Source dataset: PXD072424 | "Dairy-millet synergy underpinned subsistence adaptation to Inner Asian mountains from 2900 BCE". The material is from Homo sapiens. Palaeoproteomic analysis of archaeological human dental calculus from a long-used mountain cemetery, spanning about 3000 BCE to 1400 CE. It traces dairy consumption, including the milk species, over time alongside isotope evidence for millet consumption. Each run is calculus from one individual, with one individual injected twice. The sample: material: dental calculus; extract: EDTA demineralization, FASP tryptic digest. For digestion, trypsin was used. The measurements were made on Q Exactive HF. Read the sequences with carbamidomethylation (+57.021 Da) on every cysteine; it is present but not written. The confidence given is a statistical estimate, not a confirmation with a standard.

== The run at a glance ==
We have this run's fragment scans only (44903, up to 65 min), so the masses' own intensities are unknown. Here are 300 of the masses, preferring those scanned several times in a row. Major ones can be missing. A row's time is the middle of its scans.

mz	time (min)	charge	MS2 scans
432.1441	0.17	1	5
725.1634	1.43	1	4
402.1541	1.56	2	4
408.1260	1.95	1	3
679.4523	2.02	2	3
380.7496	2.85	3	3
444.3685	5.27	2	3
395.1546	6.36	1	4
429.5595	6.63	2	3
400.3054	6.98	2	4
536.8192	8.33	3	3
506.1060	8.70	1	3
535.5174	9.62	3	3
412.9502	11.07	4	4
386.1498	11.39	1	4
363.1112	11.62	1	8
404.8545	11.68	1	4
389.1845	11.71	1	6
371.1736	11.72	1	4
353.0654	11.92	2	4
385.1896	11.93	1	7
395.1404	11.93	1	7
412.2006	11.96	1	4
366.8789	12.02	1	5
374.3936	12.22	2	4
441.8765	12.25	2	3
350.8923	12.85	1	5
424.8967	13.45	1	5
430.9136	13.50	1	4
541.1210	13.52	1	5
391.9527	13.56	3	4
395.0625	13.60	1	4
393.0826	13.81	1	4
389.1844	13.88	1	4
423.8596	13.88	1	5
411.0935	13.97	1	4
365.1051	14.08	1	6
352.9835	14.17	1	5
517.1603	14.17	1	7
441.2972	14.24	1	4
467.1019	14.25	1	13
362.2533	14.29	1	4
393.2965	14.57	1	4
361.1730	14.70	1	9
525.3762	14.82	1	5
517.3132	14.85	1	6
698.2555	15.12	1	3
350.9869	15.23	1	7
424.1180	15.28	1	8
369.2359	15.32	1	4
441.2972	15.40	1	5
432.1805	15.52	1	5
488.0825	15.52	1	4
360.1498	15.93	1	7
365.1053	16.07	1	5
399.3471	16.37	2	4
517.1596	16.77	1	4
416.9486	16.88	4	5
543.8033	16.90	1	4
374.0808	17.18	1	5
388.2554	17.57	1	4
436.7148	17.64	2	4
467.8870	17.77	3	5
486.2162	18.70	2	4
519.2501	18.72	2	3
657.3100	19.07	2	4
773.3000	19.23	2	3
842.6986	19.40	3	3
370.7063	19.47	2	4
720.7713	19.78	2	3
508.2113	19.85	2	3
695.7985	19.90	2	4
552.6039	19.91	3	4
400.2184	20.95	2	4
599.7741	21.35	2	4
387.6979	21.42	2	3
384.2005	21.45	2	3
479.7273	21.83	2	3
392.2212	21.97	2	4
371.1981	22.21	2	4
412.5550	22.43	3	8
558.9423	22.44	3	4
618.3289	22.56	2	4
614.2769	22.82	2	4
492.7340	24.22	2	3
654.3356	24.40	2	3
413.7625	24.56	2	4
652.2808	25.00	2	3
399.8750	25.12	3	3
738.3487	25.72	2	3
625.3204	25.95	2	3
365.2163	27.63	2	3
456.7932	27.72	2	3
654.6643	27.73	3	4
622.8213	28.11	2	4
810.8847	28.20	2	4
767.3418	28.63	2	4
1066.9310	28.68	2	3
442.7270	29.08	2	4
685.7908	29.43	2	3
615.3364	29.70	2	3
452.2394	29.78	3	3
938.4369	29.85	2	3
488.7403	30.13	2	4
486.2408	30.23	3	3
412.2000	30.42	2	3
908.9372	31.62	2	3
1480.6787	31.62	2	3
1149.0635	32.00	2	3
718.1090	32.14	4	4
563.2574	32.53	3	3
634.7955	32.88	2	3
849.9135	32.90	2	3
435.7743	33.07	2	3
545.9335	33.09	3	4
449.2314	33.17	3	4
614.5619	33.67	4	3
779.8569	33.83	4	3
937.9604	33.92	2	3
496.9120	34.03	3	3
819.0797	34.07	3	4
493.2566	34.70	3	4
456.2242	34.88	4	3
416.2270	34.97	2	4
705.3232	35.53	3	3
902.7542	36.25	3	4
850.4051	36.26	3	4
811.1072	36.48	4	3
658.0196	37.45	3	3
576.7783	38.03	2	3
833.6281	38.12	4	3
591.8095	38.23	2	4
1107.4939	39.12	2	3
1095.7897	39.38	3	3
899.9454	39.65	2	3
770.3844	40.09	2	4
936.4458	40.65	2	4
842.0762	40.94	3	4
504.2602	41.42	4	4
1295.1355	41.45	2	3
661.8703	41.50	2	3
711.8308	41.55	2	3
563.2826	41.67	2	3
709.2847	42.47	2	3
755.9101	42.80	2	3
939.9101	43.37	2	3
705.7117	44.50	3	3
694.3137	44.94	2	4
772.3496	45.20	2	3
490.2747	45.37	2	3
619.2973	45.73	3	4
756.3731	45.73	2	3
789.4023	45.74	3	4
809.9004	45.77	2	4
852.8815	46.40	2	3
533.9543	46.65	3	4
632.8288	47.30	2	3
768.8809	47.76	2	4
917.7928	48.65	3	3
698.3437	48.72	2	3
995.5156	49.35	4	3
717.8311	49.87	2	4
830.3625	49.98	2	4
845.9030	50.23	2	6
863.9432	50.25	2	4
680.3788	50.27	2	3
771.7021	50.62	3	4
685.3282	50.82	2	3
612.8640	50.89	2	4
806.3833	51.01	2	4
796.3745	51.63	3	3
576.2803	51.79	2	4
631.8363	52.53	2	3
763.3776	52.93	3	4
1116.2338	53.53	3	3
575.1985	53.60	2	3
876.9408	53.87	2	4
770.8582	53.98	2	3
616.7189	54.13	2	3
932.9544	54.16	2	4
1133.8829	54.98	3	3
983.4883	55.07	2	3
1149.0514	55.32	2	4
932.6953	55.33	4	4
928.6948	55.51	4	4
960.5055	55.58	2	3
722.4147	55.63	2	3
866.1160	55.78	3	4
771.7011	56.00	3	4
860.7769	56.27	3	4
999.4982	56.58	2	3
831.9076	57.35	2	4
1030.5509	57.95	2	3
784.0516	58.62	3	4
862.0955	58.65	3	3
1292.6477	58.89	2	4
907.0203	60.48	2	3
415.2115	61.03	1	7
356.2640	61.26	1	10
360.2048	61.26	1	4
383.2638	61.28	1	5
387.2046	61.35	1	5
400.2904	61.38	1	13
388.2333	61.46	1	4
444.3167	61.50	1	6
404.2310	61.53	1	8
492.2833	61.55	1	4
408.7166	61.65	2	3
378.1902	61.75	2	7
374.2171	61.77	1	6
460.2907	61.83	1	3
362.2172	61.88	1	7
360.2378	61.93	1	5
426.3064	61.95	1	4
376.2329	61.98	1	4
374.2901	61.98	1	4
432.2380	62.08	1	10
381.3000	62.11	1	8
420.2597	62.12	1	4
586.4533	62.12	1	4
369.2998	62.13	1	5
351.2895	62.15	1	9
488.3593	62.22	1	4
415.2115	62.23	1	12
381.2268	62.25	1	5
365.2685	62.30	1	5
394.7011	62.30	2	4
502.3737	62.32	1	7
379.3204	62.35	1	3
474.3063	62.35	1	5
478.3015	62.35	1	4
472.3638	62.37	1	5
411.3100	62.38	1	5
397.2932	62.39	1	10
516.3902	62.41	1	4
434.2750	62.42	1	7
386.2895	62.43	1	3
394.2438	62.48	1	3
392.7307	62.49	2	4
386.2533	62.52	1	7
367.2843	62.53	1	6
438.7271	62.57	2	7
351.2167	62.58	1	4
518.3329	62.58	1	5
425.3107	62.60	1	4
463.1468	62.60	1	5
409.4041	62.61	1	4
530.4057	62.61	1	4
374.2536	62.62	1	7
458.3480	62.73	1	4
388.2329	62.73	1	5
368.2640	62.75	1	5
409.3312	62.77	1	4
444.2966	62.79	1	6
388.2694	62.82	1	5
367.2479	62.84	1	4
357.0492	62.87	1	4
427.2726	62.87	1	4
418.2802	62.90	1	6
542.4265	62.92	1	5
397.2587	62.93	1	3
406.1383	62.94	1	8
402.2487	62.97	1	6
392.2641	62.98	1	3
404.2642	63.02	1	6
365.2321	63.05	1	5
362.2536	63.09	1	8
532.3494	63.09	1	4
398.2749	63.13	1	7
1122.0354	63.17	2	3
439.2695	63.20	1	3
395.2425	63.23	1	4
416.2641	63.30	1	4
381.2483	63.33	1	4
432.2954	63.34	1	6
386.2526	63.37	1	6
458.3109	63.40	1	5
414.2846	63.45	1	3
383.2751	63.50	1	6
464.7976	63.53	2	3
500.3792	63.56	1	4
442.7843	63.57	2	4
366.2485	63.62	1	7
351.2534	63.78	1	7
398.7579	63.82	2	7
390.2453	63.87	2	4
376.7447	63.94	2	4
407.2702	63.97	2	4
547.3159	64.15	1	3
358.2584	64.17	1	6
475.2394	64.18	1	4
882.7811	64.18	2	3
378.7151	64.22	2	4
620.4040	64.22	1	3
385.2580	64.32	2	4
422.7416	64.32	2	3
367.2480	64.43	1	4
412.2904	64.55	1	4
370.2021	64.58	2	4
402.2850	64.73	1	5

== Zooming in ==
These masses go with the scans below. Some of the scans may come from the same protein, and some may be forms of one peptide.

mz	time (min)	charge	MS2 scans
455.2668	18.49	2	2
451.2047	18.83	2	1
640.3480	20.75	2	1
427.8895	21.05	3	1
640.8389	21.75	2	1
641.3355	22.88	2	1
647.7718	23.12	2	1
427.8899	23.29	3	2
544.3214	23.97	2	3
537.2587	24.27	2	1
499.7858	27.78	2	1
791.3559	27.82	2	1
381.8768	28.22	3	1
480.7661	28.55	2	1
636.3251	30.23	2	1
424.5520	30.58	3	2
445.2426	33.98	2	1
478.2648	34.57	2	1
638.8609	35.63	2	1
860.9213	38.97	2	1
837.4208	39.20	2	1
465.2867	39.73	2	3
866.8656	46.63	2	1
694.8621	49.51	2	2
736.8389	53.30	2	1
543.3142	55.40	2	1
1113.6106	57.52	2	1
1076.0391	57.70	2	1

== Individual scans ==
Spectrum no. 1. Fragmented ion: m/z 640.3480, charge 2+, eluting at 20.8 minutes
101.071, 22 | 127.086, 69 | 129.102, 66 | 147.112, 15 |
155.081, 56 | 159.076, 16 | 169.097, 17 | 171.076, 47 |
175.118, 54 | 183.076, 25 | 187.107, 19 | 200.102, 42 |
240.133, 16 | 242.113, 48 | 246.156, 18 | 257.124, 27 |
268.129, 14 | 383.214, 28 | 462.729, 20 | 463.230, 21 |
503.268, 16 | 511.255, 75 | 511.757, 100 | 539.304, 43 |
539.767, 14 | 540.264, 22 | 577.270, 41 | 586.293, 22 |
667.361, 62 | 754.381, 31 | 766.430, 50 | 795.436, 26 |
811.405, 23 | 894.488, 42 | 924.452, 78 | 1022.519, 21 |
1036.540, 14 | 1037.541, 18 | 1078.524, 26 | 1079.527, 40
Ranking:
#1 VSAQQVQGVHAR | firm
Source protein: Secreted phosphoprotein 24 (SPP2, Q13103)
Identified fragments: {"175.12": "y1", "246.16": "y2", "383.21": "y3", "539.30": "y5", "667.36": "y6", "766.43": "y7", "894.49": "y8", "187.11": "b2", "503.27": "y9-NH3 2+", "169.10": "b2-H2O", "240.13": "b3-H2O", "101.07": "Imm-Q"}

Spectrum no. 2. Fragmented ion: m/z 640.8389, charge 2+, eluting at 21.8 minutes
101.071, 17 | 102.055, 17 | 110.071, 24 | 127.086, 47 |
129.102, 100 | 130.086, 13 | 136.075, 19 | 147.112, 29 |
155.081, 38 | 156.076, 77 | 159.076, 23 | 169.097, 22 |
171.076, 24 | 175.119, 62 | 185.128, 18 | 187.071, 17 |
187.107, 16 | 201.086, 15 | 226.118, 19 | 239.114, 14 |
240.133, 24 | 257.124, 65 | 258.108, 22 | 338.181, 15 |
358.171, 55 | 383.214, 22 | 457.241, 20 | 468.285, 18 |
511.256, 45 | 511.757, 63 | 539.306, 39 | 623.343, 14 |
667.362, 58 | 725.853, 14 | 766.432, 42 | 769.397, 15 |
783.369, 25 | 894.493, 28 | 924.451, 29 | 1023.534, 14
Relative to scan 1, this peptide measures about 0.98 Da heavier. Recurring here: that scan's b2, y1, y3, y5, y6, y7 and y8.
Ranking:
#1 VSAQ[Deamidated]QVQGVHAR | good
Source protein: Secreted phosphoprotein 24 (SPP2, Q13103)
Identified fragments: {"175.12": "y1", "383.21": "y3", "539.31": "y5", "667.36": "y6", "766.43": "y7", "894.49": "y8", "1023.53": "y9", "187.11": "b2", "169.10": "b2-H2O", "240.13": "b3-H2O", "101.07": "Imm-Q", "110.07": "Imm-H"}

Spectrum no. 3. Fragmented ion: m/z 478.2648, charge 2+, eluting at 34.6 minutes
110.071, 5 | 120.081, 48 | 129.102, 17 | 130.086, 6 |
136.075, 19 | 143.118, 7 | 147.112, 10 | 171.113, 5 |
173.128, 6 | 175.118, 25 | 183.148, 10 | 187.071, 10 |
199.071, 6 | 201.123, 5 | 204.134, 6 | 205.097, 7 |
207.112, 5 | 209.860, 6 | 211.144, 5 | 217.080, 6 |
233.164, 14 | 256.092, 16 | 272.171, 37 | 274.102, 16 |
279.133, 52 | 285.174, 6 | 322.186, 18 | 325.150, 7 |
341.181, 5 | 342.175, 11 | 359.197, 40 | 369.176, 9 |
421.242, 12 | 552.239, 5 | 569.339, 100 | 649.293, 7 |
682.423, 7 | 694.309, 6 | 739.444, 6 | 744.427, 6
Ranking:
#1 SQ[Deamidated]GLPIPSR | firm
Source protein: Matrix extracellular phosphoglycoprotein (MEPE, Q9NQ76)
Identified fragments: {"175.12": "y1", "569.34": "y5", "285.17": "y5 2+", "682.42": "y6", "739.44": "y7", "217.08": "b2", "274.10": "b3", "342.18": "y3-NH3", "199.07": "b2-H2O", "256.09": "b3-H2O", "369.18": "b4-H2O", "143.12": "GL-CO internal", "171.11": "GL internal", "183.15": "LP-CO internal", "187.07": "Q[Deamidated]G internal", "211.14": "LP internal"}

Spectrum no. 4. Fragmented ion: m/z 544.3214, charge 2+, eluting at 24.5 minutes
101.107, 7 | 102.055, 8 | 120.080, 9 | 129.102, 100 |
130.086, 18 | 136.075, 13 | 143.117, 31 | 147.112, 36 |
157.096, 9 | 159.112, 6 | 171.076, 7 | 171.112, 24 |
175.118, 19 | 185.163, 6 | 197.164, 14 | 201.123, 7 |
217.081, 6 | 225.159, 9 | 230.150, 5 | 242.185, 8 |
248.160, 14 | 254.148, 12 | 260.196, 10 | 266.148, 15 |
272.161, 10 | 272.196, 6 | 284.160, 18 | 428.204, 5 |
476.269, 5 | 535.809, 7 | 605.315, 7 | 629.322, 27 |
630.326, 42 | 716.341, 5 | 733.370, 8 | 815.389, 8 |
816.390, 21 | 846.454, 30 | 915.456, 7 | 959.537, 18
Ranking:
#1 KLLQEEVTK | firm
Source protein: Periostin (POSTN, Q15063)
Identified fragments: {"147.11": "y1", "248.16": "y2", "476.27": "y4", "605.32": "y5", "733.37": "y6", "846.45": "y7", "959.54": "y8", "242.19": "b2", "129.10": "y1-H2O", "130.09": "y1-NH3", "230.15": "y2-H2O", "716.34": "y6-NH3", "225.16": "b2-NH3", "101.11": "a1", "535.81": "parent-NH3 2+", "102.06": "Imm-E"}

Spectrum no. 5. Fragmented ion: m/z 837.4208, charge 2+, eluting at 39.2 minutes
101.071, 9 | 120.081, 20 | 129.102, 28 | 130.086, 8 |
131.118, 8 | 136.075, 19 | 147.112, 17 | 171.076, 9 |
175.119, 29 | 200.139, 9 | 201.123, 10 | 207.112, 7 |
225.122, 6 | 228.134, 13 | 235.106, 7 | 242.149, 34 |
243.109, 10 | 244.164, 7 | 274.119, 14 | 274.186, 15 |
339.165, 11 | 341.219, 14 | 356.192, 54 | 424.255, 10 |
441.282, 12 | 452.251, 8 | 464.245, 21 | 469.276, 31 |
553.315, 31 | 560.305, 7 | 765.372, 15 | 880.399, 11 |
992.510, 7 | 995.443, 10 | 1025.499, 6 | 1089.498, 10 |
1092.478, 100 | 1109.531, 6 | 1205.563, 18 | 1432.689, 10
Ranking:
#1 IQNLLPDDSVDSTTR | firm
Source protein: Serpin B10 (SERPINB10, P48595)
Identified fragments: {"175.12": "y1", "464.25": "y4", "765.37": "y7", "880.40": "y8", "1092.48": "y10", "1205.56": "y11", "1432.69": "y13", "242.15": "b2", "356.19": "b3", "469.28": "b4", "225.12": "b2-NH3", "339.17": "b3-NH3", "452.25": "b4-NH3", "441.28": "a4", "200.14": "NL-CO internal", "228.13": "NL internal", "243.11": "QN internal", "341.22": "NLL internal", "101.07": "Imm-Q"}

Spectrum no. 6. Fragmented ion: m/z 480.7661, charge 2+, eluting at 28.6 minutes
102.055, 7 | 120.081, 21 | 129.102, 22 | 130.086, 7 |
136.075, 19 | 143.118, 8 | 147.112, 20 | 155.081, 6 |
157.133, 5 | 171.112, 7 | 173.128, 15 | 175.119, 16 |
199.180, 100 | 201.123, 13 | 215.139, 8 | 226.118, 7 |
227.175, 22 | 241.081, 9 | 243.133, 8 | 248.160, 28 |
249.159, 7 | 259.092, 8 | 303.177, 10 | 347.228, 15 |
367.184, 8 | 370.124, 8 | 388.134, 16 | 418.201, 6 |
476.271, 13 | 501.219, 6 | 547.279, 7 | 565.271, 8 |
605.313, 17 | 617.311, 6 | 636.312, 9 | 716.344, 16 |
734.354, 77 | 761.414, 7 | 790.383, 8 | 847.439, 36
Compared with scan 4, the neutral mass is about 127.11 Da lighter. Shared peaks include that scan's y1, y2, y4 and y5.
Ranking:
#1 LLQ[Deamidated]EEVTK | firm
Source protein: Periostin (POSTN, Q15063)
Identified fragments: {"147.11": "y1", "248.16": "y2", "347.23": "y3", "476.27": "y4", "605.31": "y5", "734.35": "y6", "847.44": "y7", "227.18": "b2", "129.10": "y1-H2O", "130.09": "y1-NH3", "716.34": "y6-H2O", "199.18": "a2", "173.13": "VT-CO internal", "201.12": "VT internal", "215.14": "LQ[Deamidated]-CO internal", "241.08": "Q[Deamidated]E-H2O internal", "243.13": "LQ[Deamidated] internal", "259.09": "Q[Deamidated]E internal", "370.12": "Q[Deamidated]EE-H2O internal", "388.13": "Q[Deamidated]EE internal", "501.22": "LQ[Deamidated]EE internal", "102.06": "Imm-E"}

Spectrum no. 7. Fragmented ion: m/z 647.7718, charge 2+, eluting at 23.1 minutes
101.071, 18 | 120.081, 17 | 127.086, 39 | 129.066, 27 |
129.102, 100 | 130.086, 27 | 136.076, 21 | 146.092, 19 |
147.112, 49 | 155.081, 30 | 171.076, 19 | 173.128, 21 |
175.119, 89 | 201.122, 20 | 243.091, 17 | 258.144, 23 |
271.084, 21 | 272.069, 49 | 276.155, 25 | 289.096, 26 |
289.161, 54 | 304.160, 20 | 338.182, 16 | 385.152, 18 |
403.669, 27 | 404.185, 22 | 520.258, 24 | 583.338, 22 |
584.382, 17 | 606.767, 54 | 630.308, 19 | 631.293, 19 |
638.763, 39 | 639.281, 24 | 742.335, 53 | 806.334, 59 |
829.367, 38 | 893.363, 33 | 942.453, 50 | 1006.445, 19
Ranking:
#1 QCLSPEEM[Oxidation]ER | firm
Source protein: Isoform 2 of Latent-transforming growth factor beta-binding protein 3 (LTBP3, Q9NS15-2)
Identified fragments: {"175.12": "y1", "304.16": "y2", "806.33": "y6", "403.67": "y6 2+", "893.36": "y7", "1006.45": "y8", "289.10": "b2", "742.34": "y6-CH4SO", "829.37": "y7-CH4SO", "942.45": "y8-CH4SO", "271.08": "b2-H2O", "272.07": "b2-NH3", "385.15": "b3-NH3", "101.07": "a1", "638.76": "parent-H2O 2+"}

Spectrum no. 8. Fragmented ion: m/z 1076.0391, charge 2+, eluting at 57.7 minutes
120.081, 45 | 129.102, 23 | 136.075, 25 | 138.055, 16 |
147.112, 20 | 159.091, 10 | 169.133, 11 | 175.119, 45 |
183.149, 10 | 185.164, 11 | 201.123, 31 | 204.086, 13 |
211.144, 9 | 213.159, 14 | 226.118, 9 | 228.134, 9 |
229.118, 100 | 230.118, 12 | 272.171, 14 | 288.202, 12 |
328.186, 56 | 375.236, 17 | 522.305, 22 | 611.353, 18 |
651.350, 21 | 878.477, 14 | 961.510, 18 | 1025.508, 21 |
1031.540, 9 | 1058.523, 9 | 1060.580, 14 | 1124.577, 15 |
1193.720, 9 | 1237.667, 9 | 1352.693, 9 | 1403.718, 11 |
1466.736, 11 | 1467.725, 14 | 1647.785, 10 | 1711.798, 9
Ranking:
#1 VEVLDENN[Deamidated]LVM[Oxidation]NLEFSIR | good
Source protein: Secreted phosphoprotein 24 (SPP2, Q13103)
Identified fragments: {"175.12": "y1", "288.20": "y2", "375.24": "y3", "522.31": "y4", "651.35": "y5", "878.48": "y7", "1025.51": "y8", "1124.58": "y9", "1237.67": "y10", "1352.69": "y11", "1466.74": "y12", "229.12": "b2", "328.19": "b3", "961.51": "y8-CH4SO", "1060.58": "y9-CH4SO", "201.12": "a2", "185.16": "VL-CO internal", "213.16": "VL internal", "228.13": "NL internal", "120.08": "Imm-F"}

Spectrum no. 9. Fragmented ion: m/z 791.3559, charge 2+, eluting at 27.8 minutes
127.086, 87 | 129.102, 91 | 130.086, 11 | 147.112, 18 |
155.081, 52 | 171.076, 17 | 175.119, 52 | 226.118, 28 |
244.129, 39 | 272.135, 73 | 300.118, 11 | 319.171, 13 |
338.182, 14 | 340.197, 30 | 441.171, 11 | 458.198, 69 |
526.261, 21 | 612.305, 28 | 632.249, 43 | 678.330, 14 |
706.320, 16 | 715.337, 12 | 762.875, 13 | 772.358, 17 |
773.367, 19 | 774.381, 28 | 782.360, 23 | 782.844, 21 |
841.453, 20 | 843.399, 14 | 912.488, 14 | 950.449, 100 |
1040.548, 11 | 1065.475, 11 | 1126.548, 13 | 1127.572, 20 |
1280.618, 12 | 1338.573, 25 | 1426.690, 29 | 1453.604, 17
Ranking:
#1 KDSGEDPATCAFQR | good
Source protein: Secreted phosphoprotein 24 (SPP2, Q13103)
Identified fragments: {"175.12": "y1", "782.36": "y6", "950.45": "y8", "1065.48": "y9", "1338.57": "y12", "1453.60": "y13", "244.13": "b2", "632.25": "b6", "226.12": "b2-H2O", "782.84": "parent-NH3 2+"}

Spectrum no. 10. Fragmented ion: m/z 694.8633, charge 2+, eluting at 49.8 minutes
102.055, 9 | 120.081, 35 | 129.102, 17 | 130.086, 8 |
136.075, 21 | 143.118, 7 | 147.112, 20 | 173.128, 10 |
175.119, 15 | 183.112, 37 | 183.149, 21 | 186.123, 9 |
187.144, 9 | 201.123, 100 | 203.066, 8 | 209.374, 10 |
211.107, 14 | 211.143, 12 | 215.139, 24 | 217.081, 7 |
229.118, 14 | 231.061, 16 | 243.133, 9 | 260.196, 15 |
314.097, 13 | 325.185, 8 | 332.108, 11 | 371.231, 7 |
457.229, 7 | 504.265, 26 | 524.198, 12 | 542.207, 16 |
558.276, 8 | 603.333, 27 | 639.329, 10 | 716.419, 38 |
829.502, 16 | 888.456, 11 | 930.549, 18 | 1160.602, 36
Ranking:
#1 EVN[Deamidated]DTLLVN[Deamidated]ELK | firm
Source protein: Periostin (POSTN, Q15063)
Identified fragments: {"147.11": "y1", "260.20": "y2", "504.27": "y4", "603.33": "y5", "716.42": "y6", "829.50": "y7", "930.55": "y8", "1160.60": "y10", "229.12": "b2", "129.10": "y1-H2O", "130.09": "y1-NH3", "371.23": "y3-H2O", "211.11": "b2-H2O", "542.21": "b5-H2O", "102.06": "a1", "201.12": "a2", "187.14": "TL-CO internal", "203.07": "N[Deamidated]D-CO internal", "215.14": "TL internal", "217.08": "DT internal", "231.06": "N[Deamidated]D internal", "243.13": "EL internal", "314.10": "N[Deamidated]DT-H2O internal", "332.11": "N[Deamidated]DT internal", "457.23": "LVN[Deamidated]E internal"}

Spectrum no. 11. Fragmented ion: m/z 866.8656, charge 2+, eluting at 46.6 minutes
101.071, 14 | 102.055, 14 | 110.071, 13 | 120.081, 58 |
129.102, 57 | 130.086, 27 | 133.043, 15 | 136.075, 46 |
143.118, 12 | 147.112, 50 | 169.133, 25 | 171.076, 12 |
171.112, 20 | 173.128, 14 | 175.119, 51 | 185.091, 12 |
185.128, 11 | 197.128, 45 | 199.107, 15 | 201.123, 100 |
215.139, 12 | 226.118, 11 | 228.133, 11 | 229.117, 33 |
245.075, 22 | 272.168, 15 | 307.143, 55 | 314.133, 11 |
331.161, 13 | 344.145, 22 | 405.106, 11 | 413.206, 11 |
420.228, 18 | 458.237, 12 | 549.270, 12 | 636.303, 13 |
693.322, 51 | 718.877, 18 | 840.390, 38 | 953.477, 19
Ranking:
#1 DIDECM[Oxidation]LFGSEICK | firm
Source protein: Isoform 2 of Latent-transforming growth factor beta-binding protein 3 (LTBP3, Q9NS15-2) (or a close relative)
Identified fragments: {"147.11": "y1", "307.14": "y2", "420.23": "y3", "549.27": "y4", "636.30": "y5", "693.32": "y6", "840.39": "y7", "953.48": "y8", "229.12": "b2", "344.15": "b3", "129.10": "y1-H2O", "130.09": "y1-NH3", "201.12": "a2", "245.08": "DE internal", "405.11": "DEC internal", "102.06": "Imm-E", "120.08": "Imm-F", "133.04": "Imm-C(cam)"}

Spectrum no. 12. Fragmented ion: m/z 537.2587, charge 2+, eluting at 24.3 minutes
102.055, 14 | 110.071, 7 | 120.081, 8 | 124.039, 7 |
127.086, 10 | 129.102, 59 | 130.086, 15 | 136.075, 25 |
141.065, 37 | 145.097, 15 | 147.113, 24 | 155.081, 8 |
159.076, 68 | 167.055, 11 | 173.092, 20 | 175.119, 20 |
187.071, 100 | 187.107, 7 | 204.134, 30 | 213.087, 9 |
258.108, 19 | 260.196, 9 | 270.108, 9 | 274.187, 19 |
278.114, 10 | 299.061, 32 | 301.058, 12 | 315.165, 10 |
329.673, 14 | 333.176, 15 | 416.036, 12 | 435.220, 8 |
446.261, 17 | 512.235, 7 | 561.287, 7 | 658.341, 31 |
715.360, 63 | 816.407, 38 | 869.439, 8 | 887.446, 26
Ranking:
#1 GEATGPDLEGK | firm
Source protein: Matrix extracellular phosphoglycoprotein (MEPE, Q9NQ76)
Identified fragments: {"147.11": "y1", "204.13": "y2", "333.18": "y3", "446.26": "y4", "561.29": "y5", "658.34": "y6", "329.67": "y6 2+", "715.36": "y7", "816.41": "y8", "887.45": "y9", "187.07": "b2", "258.11": "b3", "129.10": "y1-H2O", "130.09": "y1-NH3", "187.11": "y2-NH3", "315.17": "y3-H2O", "869.44": "y9-H2O", "435.22": "y9-H2O 2+", "159.08": "a2", "127.09": "GP-CO internal", "145.10": "AT-CO internal", "155.08": "GP internal", "173.09": "AT internal", "213.09": "PD internal", "270.11": "GPD internal", "512.24": "PDLEG internal", "102.06": "Imm-E"}

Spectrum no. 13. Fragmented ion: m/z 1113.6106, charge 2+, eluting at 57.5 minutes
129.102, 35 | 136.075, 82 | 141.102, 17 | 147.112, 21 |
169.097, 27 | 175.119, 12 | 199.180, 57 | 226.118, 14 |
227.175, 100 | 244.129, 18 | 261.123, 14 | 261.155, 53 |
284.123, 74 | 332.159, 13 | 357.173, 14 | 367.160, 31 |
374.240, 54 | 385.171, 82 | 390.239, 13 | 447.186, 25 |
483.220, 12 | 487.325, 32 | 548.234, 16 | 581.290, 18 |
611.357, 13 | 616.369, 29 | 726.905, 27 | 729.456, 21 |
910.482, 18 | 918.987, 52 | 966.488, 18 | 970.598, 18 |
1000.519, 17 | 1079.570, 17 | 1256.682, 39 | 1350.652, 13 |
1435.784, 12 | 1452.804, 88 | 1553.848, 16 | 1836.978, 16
Ranking:
#1 LLYPADTPVGNDQLLEILNK | firm
Source protein: Periostin (POSTN, Q15063)
Identified fragments: {"147.11": "y1", "261.16": "y2", "374.24": "y3", "487.33": "y4", "616.37": "y5", "729.46": "y6", "970.60": "y8", "1256.68": "y11", "1452.80": "y13", "726.91": "y13 2+", "1553.85": "y14", "1836.98": "y17", "918.99": "y17 2+", "1000.52": "y18 2+", "227.18": "b2", "390.24": "b3", "129.10": "y1-H2O", "244.13": "y2-NH3", "1435.78": "y13-NH3", "910.48": "y17-NH3 2+", "199.18": "a2", "141.10": "PA-CO internal", "169.10": "PA internal", "261.12": "YP internal", "284.12": "PAD internal", "332.16": "YPA internal", "357.17": "DQL internal", "385.17": "PADT internal", "447.19": "YPAD internal", "483.22": "PVGND internal", "581.29": "PADTPV internal", "136.08": "Imm-Y"}

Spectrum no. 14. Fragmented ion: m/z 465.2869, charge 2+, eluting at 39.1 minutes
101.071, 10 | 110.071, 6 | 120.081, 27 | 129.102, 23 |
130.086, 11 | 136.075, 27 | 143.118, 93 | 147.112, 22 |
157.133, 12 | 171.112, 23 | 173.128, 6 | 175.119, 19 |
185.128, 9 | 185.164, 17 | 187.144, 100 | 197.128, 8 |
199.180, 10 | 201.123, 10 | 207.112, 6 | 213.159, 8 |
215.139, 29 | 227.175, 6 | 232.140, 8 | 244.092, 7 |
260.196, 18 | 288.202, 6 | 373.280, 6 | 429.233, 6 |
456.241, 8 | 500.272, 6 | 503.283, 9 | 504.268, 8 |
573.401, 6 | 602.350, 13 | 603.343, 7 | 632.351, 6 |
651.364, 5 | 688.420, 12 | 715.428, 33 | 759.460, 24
Ranking:
#1 TLLVNELK | firm
Source protein: Periostin (POSTN, Q15063)
Identified fragments: {"147.11": "y1", "260.20": "y2", "503.28": "y4", "602.35": "y5", "715.43": "y6", "215.14": "b2", "129.10": "y1-H2O", "130.09": "y1-NH3", "197.13": "b2-H2O", "187.14": "a2", "456.24": "LVNE internal"}

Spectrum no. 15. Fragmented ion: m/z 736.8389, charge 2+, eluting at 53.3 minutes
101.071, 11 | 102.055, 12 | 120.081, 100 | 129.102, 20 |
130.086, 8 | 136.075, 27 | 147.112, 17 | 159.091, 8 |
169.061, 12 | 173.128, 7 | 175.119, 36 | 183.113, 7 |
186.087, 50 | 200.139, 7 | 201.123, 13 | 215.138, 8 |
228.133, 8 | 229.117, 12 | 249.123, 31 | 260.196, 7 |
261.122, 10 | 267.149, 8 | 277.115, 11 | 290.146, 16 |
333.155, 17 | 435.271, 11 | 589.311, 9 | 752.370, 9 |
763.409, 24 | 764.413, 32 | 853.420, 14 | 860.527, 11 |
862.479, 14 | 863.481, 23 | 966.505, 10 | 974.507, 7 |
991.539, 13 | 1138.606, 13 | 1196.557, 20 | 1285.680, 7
Ranking:
#1 FEDDITYWLN[Deamidated]R | firm
Source protein: Augurin (ECRG4, Q9H1Z8)
Identified fragments: {"175.12": "y1", "290.15": "y2", "589.31": "y4", "752.37": "y5", "853.42": "y6", "966.51": "y7", "1196.56": "y9", "277.12": "b2", "249.12": "a2", "201.12": "DI-CO internal", "215.14": "IT internal", "229.12": "DI internal", "102.06": "Imm-E", "120.08": "Imm-F", "136.08": "Imm-Y", "159.09": "Imm-W"}

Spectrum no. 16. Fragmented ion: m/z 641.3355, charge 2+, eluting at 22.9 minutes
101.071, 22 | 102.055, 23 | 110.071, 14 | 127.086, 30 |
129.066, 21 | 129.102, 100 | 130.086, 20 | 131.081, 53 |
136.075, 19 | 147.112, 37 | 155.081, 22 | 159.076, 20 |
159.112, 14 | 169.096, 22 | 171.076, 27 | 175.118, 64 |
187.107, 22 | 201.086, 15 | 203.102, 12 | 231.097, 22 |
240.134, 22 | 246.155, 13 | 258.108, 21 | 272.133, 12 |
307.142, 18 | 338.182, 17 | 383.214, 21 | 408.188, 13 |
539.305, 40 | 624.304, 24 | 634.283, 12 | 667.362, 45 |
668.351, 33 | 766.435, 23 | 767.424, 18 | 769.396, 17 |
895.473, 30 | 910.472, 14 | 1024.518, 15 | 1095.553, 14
Against scan 2, the neutral mass is about 0.99 Da heavier. Shared peaks include that scan's b2, y1, y3, y5, y6 and y7. Moved by the same mass: that scan's y8 to 895.47, y9 to 1024.52.
Ranking:
#1 VSAQ[Deamidated]Q[Deamidated]VQGVHAR | fair
#2 VSAQ[Deamidated]QVQ[Deamidated]GVHAR | speculative
These differ only in where the modification sits.
Source protein: Secreted phosphoprotein 24 (SPP2, Q13103)
Identified fragments (top candidate): {"175.12": "y1", "246.16": "y2", "383.21": "y3", "539.31": "y5", "667.36": "y6", "766.44": "y7", "895.47": "y8", "1024.52": "y9", "1095.55": "y10", "187.11": "b2", "169.10": "b2-H2O", "240.13": "b3-H2O", "159.11": "a2", "101.07": "Imm-Q", "110.07": "Imm-H"}

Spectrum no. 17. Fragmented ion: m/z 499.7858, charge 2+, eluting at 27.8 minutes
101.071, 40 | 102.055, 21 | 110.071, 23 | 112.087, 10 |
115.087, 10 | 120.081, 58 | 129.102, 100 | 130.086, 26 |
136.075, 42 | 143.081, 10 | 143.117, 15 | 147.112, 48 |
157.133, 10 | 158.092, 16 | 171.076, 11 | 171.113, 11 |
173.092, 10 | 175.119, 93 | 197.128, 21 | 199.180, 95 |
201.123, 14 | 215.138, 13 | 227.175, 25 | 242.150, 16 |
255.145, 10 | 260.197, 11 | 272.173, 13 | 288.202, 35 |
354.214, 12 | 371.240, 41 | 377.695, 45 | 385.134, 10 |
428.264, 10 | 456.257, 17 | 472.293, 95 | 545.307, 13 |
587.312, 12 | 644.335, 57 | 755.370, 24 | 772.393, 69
Ranking:
#1 LLQGDTPVR | good
Source protein: Periostin (POSTN, Q15063)
Identified fragments: {"175.12": "y1", "371.24": "y3", "587.31": "y5", "644.34": "y6", "772.39": "y7", "227.18": "b2", "158.09": "y1-NH3", "354.21": "y3-NH3", "755.37": "y7-NH3", "377.70": "y7-H2O 2+", "199.18": "a2", "197.13": "PV internal", "242.15": "LQ internal", "101.07": "Imm-Q", "112.09": "Imm-R-NH3"}

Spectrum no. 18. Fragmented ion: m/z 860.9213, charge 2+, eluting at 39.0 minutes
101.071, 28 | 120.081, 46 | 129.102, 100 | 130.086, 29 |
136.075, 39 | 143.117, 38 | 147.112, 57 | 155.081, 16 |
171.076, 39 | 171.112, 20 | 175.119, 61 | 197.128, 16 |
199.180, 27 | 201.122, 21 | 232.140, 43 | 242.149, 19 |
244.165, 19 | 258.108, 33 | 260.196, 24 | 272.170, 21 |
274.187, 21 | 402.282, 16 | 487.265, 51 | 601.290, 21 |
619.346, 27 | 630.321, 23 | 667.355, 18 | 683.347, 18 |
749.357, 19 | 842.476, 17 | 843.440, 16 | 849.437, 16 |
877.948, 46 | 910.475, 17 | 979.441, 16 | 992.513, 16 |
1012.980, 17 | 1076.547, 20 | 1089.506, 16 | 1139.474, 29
Ranking:
#1 IIQNICTEFN[Deamidated]SQPR | good
Source protein: Vitrin (VIT, Q6UXI7)
Identified fragments: {"175.12": "y1", "272.17": "y2", "487.27": "y4", "749.36": "y6", "979.44": "y8", "1139.47": "y9", "843.44": "b7", "199.18": "a2", "101.07": "Imm-Q", "120.08": "Imm-F"}

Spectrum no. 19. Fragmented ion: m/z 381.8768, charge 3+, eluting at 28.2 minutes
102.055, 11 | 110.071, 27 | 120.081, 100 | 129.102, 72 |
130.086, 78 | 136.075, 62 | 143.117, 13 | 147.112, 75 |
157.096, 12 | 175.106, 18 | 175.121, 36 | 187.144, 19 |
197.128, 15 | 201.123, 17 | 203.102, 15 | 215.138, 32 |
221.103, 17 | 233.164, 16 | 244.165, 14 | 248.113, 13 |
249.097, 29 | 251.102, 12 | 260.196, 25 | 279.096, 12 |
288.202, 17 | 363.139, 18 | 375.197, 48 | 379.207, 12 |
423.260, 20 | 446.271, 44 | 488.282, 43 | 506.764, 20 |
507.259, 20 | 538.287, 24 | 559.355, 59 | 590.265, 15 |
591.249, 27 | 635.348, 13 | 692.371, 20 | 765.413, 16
Ranking:
#1 IQHNIDYLK | firm
Source protein: Matrix extracellular phosphoglycoprotein (MEPE, Q9NQ76)
Identified fragments: {"147.11": "y1", "260.20": "y2", "423.26": "y3", "538.29": "y4", "765.41": "y6", "379.21": "b3", "129.10": "y1-H2O", "130.09": "y1-NH3", "506.76": "y8-H2O 2+", "507.26": "y8-NH3 2+", "110.07": "Imm-H", "136.08": "Imm-Y"}

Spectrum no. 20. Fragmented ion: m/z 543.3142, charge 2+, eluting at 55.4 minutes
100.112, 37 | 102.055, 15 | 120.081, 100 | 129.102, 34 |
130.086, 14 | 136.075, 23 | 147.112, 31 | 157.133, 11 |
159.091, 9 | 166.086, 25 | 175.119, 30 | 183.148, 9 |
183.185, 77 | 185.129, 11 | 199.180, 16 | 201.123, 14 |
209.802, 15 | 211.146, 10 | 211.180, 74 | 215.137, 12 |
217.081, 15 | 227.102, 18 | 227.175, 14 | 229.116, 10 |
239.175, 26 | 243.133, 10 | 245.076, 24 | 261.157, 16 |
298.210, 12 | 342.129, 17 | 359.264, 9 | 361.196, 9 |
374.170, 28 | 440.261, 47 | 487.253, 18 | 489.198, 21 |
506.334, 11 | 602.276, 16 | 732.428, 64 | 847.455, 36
Ranking:
#1 DQLLEILNK | speculative
Source protein: Periostin (POSTN, Q15063), if the peptide is right
Identified fragments: {"147.11": "y1", "261.16": "y2", "129.10": "y1-H2O", "130.09": "y1-NH3", "102.06": "Imm-E"}

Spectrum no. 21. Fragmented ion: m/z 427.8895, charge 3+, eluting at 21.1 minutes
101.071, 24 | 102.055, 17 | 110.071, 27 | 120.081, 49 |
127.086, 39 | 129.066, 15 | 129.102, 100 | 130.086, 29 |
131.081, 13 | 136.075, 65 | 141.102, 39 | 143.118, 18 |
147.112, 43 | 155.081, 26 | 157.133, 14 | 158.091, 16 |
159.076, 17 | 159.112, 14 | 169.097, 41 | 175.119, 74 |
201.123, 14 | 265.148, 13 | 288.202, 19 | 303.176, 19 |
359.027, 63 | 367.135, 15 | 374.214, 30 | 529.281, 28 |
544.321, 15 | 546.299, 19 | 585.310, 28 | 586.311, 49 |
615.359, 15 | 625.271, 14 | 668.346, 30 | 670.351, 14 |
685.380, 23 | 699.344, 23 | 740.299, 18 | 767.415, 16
Ranking:
#1 VSAQ[Deamidated]QVQ[Deamidated]GVHAR | speculative
#2 VSAQQ[Deamidated]VQ[Deamidated]GVHAR | speculative
#3 TVYSVFGFSFK | speculative
Source protein: Secreted phosphoprotein 24 (SPP2, Q13103), if the peptide is right
Identified fragments (top candidate): {"175.12": "y1", "668.35": "y6", "767.42": "y7", "158.09": "y1-NH3", "169.10": "b2-H2O", "159.11": "a2", "101.07": "Imm-Q", "110.07": "Imm-H"}

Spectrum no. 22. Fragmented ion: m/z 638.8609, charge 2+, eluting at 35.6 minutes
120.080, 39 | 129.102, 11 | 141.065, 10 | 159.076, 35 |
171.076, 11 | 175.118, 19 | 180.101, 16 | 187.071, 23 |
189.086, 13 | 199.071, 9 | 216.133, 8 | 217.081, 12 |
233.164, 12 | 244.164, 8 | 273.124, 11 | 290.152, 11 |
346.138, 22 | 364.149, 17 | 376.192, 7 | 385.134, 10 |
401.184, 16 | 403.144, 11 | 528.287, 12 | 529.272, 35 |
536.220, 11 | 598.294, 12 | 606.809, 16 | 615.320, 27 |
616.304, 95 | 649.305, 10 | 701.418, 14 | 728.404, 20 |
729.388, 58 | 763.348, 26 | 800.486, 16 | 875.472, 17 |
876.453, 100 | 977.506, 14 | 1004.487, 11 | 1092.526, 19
Ranking:
#1 ESFIVLESKPK | firm
Source protein: Vitrin (VIT, Q6UXI7)
Identified fragments: {"244.16": "y2", "701.42": "y6", "800.49": "y7", "217.08": "b2", "364.15": "b3", "129.10": "y1-H2O", "199.07": "b2-H2O", "346.14": "b3-H2O", "189.09": "a2", "120.08": "Imm-F"}

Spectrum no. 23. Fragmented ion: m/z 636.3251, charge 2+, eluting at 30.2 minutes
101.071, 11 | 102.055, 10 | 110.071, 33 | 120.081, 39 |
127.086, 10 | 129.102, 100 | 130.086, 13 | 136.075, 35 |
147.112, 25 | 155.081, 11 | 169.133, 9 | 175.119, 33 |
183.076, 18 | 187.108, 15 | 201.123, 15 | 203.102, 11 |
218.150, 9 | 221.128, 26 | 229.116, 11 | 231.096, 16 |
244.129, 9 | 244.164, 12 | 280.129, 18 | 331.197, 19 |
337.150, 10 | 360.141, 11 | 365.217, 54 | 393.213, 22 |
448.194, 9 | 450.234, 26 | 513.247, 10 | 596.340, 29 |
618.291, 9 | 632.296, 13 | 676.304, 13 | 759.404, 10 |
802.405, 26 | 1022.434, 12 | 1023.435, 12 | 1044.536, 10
Ranking:
#1 VEFHYPPAPSK | firm
Source protein: Matrix extracellular phosphoglycoprotein (MEPE, Q9NQ76)
Identified fragments: {"147.11": "y1", "331.20": "y3", "596.34": "y6", "759.40": "y7", "229.12": "b2", "513.25": "b4", "676.30": "b5", "129.10": "y1-H2O", "130.09": "y1-NH3", "201.12": "a2", "448.19": "FHY internal", "450.23": "PPAPS internal", "102.06": "Imm-E", "110.07": "Imm-H", "120.08": "Imm-F", "136.08": "Imm-Y"}

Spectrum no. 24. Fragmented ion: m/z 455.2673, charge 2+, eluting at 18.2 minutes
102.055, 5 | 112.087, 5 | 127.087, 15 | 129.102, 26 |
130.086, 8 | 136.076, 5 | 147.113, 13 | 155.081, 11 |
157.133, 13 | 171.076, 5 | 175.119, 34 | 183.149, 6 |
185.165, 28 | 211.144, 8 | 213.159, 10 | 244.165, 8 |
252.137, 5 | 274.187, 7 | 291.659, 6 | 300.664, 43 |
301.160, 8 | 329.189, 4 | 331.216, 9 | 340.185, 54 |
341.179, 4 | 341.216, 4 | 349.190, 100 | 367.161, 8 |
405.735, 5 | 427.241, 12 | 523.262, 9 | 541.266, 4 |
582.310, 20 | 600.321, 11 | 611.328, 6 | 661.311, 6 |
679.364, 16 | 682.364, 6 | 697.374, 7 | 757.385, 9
Ranking:
#1 VLPPGN[Deamidated]RR | good
Source protein: Secreted phosphoprotein 24 (SPP2, Q13103)
Identified fragments: {"175.12": "y1", "331.22": "y2", "252.14": "y4 2+", "600.32": "y5", "300.66": "y5 2+", "697.37": "y6", "349.19": "y6 2+", "405.74": "y7 2+", "213.16": "b2", "185.17": "a2", "127.09": "PG-CO internal", "155.08": "PG internal", "183.15": "LP-CO internal", "211.14": "LP internal", "367.16": "PPGN[Deamidated] internal", "523.26": "PPGN[Deamidated]R internal", "112.09": "Imm-R-NH3"}

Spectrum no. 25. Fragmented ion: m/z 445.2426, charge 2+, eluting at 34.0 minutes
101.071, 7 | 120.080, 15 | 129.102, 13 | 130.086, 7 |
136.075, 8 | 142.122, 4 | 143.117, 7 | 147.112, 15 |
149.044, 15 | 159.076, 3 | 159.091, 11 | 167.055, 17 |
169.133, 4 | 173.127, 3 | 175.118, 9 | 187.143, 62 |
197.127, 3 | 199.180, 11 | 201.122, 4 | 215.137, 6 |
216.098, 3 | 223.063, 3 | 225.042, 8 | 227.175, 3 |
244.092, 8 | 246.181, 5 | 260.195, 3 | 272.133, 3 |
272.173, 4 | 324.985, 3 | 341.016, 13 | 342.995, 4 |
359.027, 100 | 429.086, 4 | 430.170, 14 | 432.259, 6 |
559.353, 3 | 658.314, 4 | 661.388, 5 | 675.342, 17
Ranking:
#1 TINQ[Deamidated]WVK | tentative
#2 TIN[Deamidated]QWVK | tentative
These differ only in where the modification sits.
Source protein: Leukocyte elastase inhibitor (SERPINB1, P30740)
Identified fragments (top candidate): {"147.11": "y1", "246.18": "y2", "432.26": "y3", "675.34": "y5", "215.14": "b2", "129.10": "y1-H2O", "130.09": "y1-NH3", "658.31": "y5-NH3", "197.13": "b2-H2O", "187.14": "a2", "430.17": "NQ[Deamidated]W internal", "159.09": "Imm-W"}

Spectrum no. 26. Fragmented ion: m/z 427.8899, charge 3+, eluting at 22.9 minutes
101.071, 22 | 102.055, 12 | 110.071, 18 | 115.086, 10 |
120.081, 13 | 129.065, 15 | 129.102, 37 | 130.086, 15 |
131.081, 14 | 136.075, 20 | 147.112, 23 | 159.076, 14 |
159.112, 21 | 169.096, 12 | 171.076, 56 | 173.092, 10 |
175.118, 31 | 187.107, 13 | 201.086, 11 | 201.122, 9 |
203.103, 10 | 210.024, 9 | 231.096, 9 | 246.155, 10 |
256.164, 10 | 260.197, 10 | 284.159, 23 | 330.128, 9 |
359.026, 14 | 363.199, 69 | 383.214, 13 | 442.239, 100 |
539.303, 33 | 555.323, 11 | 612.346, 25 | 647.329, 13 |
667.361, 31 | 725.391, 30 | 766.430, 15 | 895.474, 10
Compared with scan 2, the neutral mass is about 0.98 Da heavier. Recurring here: scan 2's b2, y1, y3, y5, y6 and y7. Moved by the same mass: that scan's y8 to 895.47.
Ranking:
#1 VSAQ[Deamidated]Q[Deamidated]VQGVHAR | good
Source protein: Secreted phosphoprotein 24 (SPP2, Q13103)
Identified fragments: {"175.12": "y1", "246.16": "y2", "383.21": "y3", "539.30": "y5", "667.36": "y6", "766.43": "y7", "895.47": "y8", "187.11": "b2", "169.10": "b2-H2O", "159.11": "a2", "330.13": "AQ[Deamidated]Q[Deamidated] internal", "101.07": "Imm-Q", "110.07": "Imm-H"}

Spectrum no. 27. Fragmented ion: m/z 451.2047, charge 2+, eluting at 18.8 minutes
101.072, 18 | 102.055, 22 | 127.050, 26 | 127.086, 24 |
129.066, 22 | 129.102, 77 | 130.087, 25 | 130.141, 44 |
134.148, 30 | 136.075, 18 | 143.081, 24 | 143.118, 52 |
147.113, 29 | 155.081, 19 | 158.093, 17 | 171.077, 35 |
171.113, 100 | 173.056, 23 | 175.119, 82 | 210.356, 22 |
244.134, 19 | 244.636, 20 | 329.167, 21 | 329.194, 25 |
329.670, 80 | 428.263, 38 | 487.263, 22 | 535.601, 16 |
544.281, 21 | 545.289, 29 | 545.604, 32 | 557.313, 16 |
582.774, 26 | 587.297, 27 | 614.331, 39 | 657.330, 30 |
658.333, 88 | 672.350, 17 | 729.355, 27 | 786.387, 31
Ranking:
#1 GDDGEVGPR | good
Source protein: Collagen alpha-1(V) chain (COL5A1, P20908)
Identified fragments: {"175.12": "y1", "329.19": "y3", "428.26": "y4", "557.31": "y5", "614.33": "y6", "729.36": "y7", "173.06": "b2", "158.09": "y1-NH3", "102.06": "Imm-E"}

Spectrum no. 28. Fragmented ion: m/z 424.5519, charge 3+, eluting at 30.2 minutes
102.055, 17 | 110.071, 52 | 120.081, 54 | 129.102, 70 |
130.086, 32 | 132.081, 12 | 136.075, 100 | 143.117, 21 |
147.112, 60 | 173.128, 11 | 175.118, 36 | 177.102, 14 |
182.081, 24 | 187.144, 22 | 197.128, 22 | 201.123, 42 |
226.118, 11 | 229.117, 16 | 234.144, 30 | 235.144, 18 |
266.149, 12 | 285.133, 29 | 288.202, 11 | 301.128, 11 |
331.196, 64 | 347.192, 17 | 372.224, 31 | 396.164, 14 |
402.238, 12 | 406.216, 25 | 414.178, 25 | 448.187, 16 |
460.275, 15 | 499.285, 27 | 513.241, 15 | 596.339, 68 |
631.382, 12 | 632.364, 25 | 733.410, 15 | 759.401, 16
Same neutral mass as scan 23, in a different charge state and at about the same time. The peaks in common include that scan's b2, b4, y1, y3, y6 and y7.
Ranking:
#1 VEFHYPPAPSK | firm
Source protein: Matrix extracellular phosphoglycoprotein (MEPE, Q9NQ76)
Identified fragments: {"147.11": "y1", "234.14": "y2", "331.20": "y3", "402.24": "y4", "499.29": "y5", "596.34": "y6", "759.40": "y7", "229.12": "b2", "513.24": "b4", "129.10": "y1-H2O", "130.09": "y1-NH3", "201.12": "a2", "266.15": "PPA internal", "285.13": "FH internal", "301.13": "HY internal", "396.16": "EFH-H2O internal", "414.18": "EFH internal", "102.06": "Imm-E", "110.07": "Imm-H", "120.08": "Imm-F", "136.08": "Imm-Y"}

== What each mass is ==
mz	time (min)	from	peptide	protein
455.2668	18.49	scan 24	VLPPGN[Deamidated]RR	SPP2
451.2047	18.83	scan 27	GDDGEVGPR	COL5A1
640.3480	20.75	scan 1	VSAQQVQGVHAR	SPP2
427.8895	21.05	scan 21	VSAQ[Deamidated]QVQ[Deamidated]GVHAR (only a guess)	SPP2, if the peptide is right
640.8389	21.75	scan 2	VSAQ[Deamidated]QVQGVHAR	SPP2
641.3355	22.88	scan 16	VSAQ[Deamidated]Q[Deamidated]VQGVHAR (site uncertain)	SPP2
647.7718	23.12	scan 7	QCLSPEEM[Oxidation]ER	LTBP3
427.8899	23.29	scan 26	VSAQ[Deamidated]Q[Deamidated]VQGVHAR	SPP2
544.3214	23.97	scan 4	KLLQEEVTK	POSTN
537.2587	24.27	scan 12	GEATGPDLEGK	MEPE
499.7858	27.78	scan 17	LLQGDTPVR	POSTN
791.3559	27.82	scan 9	KDSGEDPATCAFQR	SPP2
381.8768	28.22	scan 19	IQHNIDYLK	MEPE
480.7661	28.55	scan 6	LLQ[Deamidated]EEVTK	POSTN
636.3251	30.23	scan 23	VEFHYPPAPSK	MEPE
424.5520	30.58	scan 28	VEFHYPPAPSK	MEPE
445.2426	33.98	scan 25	TINQ[Deamidated]WVK (site uncertain)	SERPINB1
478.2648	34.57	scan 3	SQ[Deamidated]GLPIPSR	MEPE
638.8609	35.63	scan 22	ESFIVLESKPK	VIT
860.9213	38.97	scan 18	IIQNICTEFN[Deamidated]SQPR	VIT
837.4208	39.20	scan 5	IQNLLPDDSVDSTTR	SERPINB10
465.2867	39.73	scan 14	TLLVNELK	POSTN
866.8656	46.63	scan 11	DIDECM[Oxidation]LFGSEICK	LTBP3 (or a close relative)
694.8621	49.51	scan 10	EVN[Deamidated]DTLLVN[Deamidated]ELK	POSTN
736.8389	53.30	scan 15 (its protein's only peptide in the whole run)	FEDDITYWLN[Deamidated]R	ECRG4 (rests on one peptide)
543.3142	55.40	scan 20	DQLLEILNK (only a guess)	POSTN, if the peptide is right
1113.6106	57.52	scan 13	LLYPADTPVGNDQLLEILNK	POSTN
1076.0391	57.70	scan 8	VEVLDENN[Deamidated]LVM[Oxidation]NLEFSIR	SPP2

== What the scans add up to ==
- Scans 1, 2, 8, 9, 16, 24 and 26: 4 peptides of Secreted phosphoprotein 24 (SPP2, Q13103). These scans cover residues 71-88, 94-107, 122-133 and 189-196 of its 211 residues. Scan 21 may belong here too.
- Scans 3, 12, 19, 23 and 28: 4 peptides of Matrix extracellular phosphoglycoprotein (MEPE, Q9NQ76). These scans cover residues 216-224, 269-279, 370-380 and 433-441 of its 525 residues.
- Scans 4, 6, 10, 13, 14 and 17: 6 peptides of Periostin (POSTN, Q15063). These scans cover residues 597-608, 627-646, 778-786 and 807-815 of its 836 residues. Scan 20 may belong here too.
- Scans 7 and 11: 2 peptides of Isoform 2 of Latent-transforming growth factor beta-binding protein 3 (LTBP3, Q9NS15-2). These scans cover residues 993-1006 and 1074-1083 of its 1256 residues. 1 of the peptides could also come from a close relative.
- Scans 18 and 22: 2 peptides of Vitrin (VIT, Q6UXI7). These scans cover residues 131-141 and 664-677 of its 678 residues.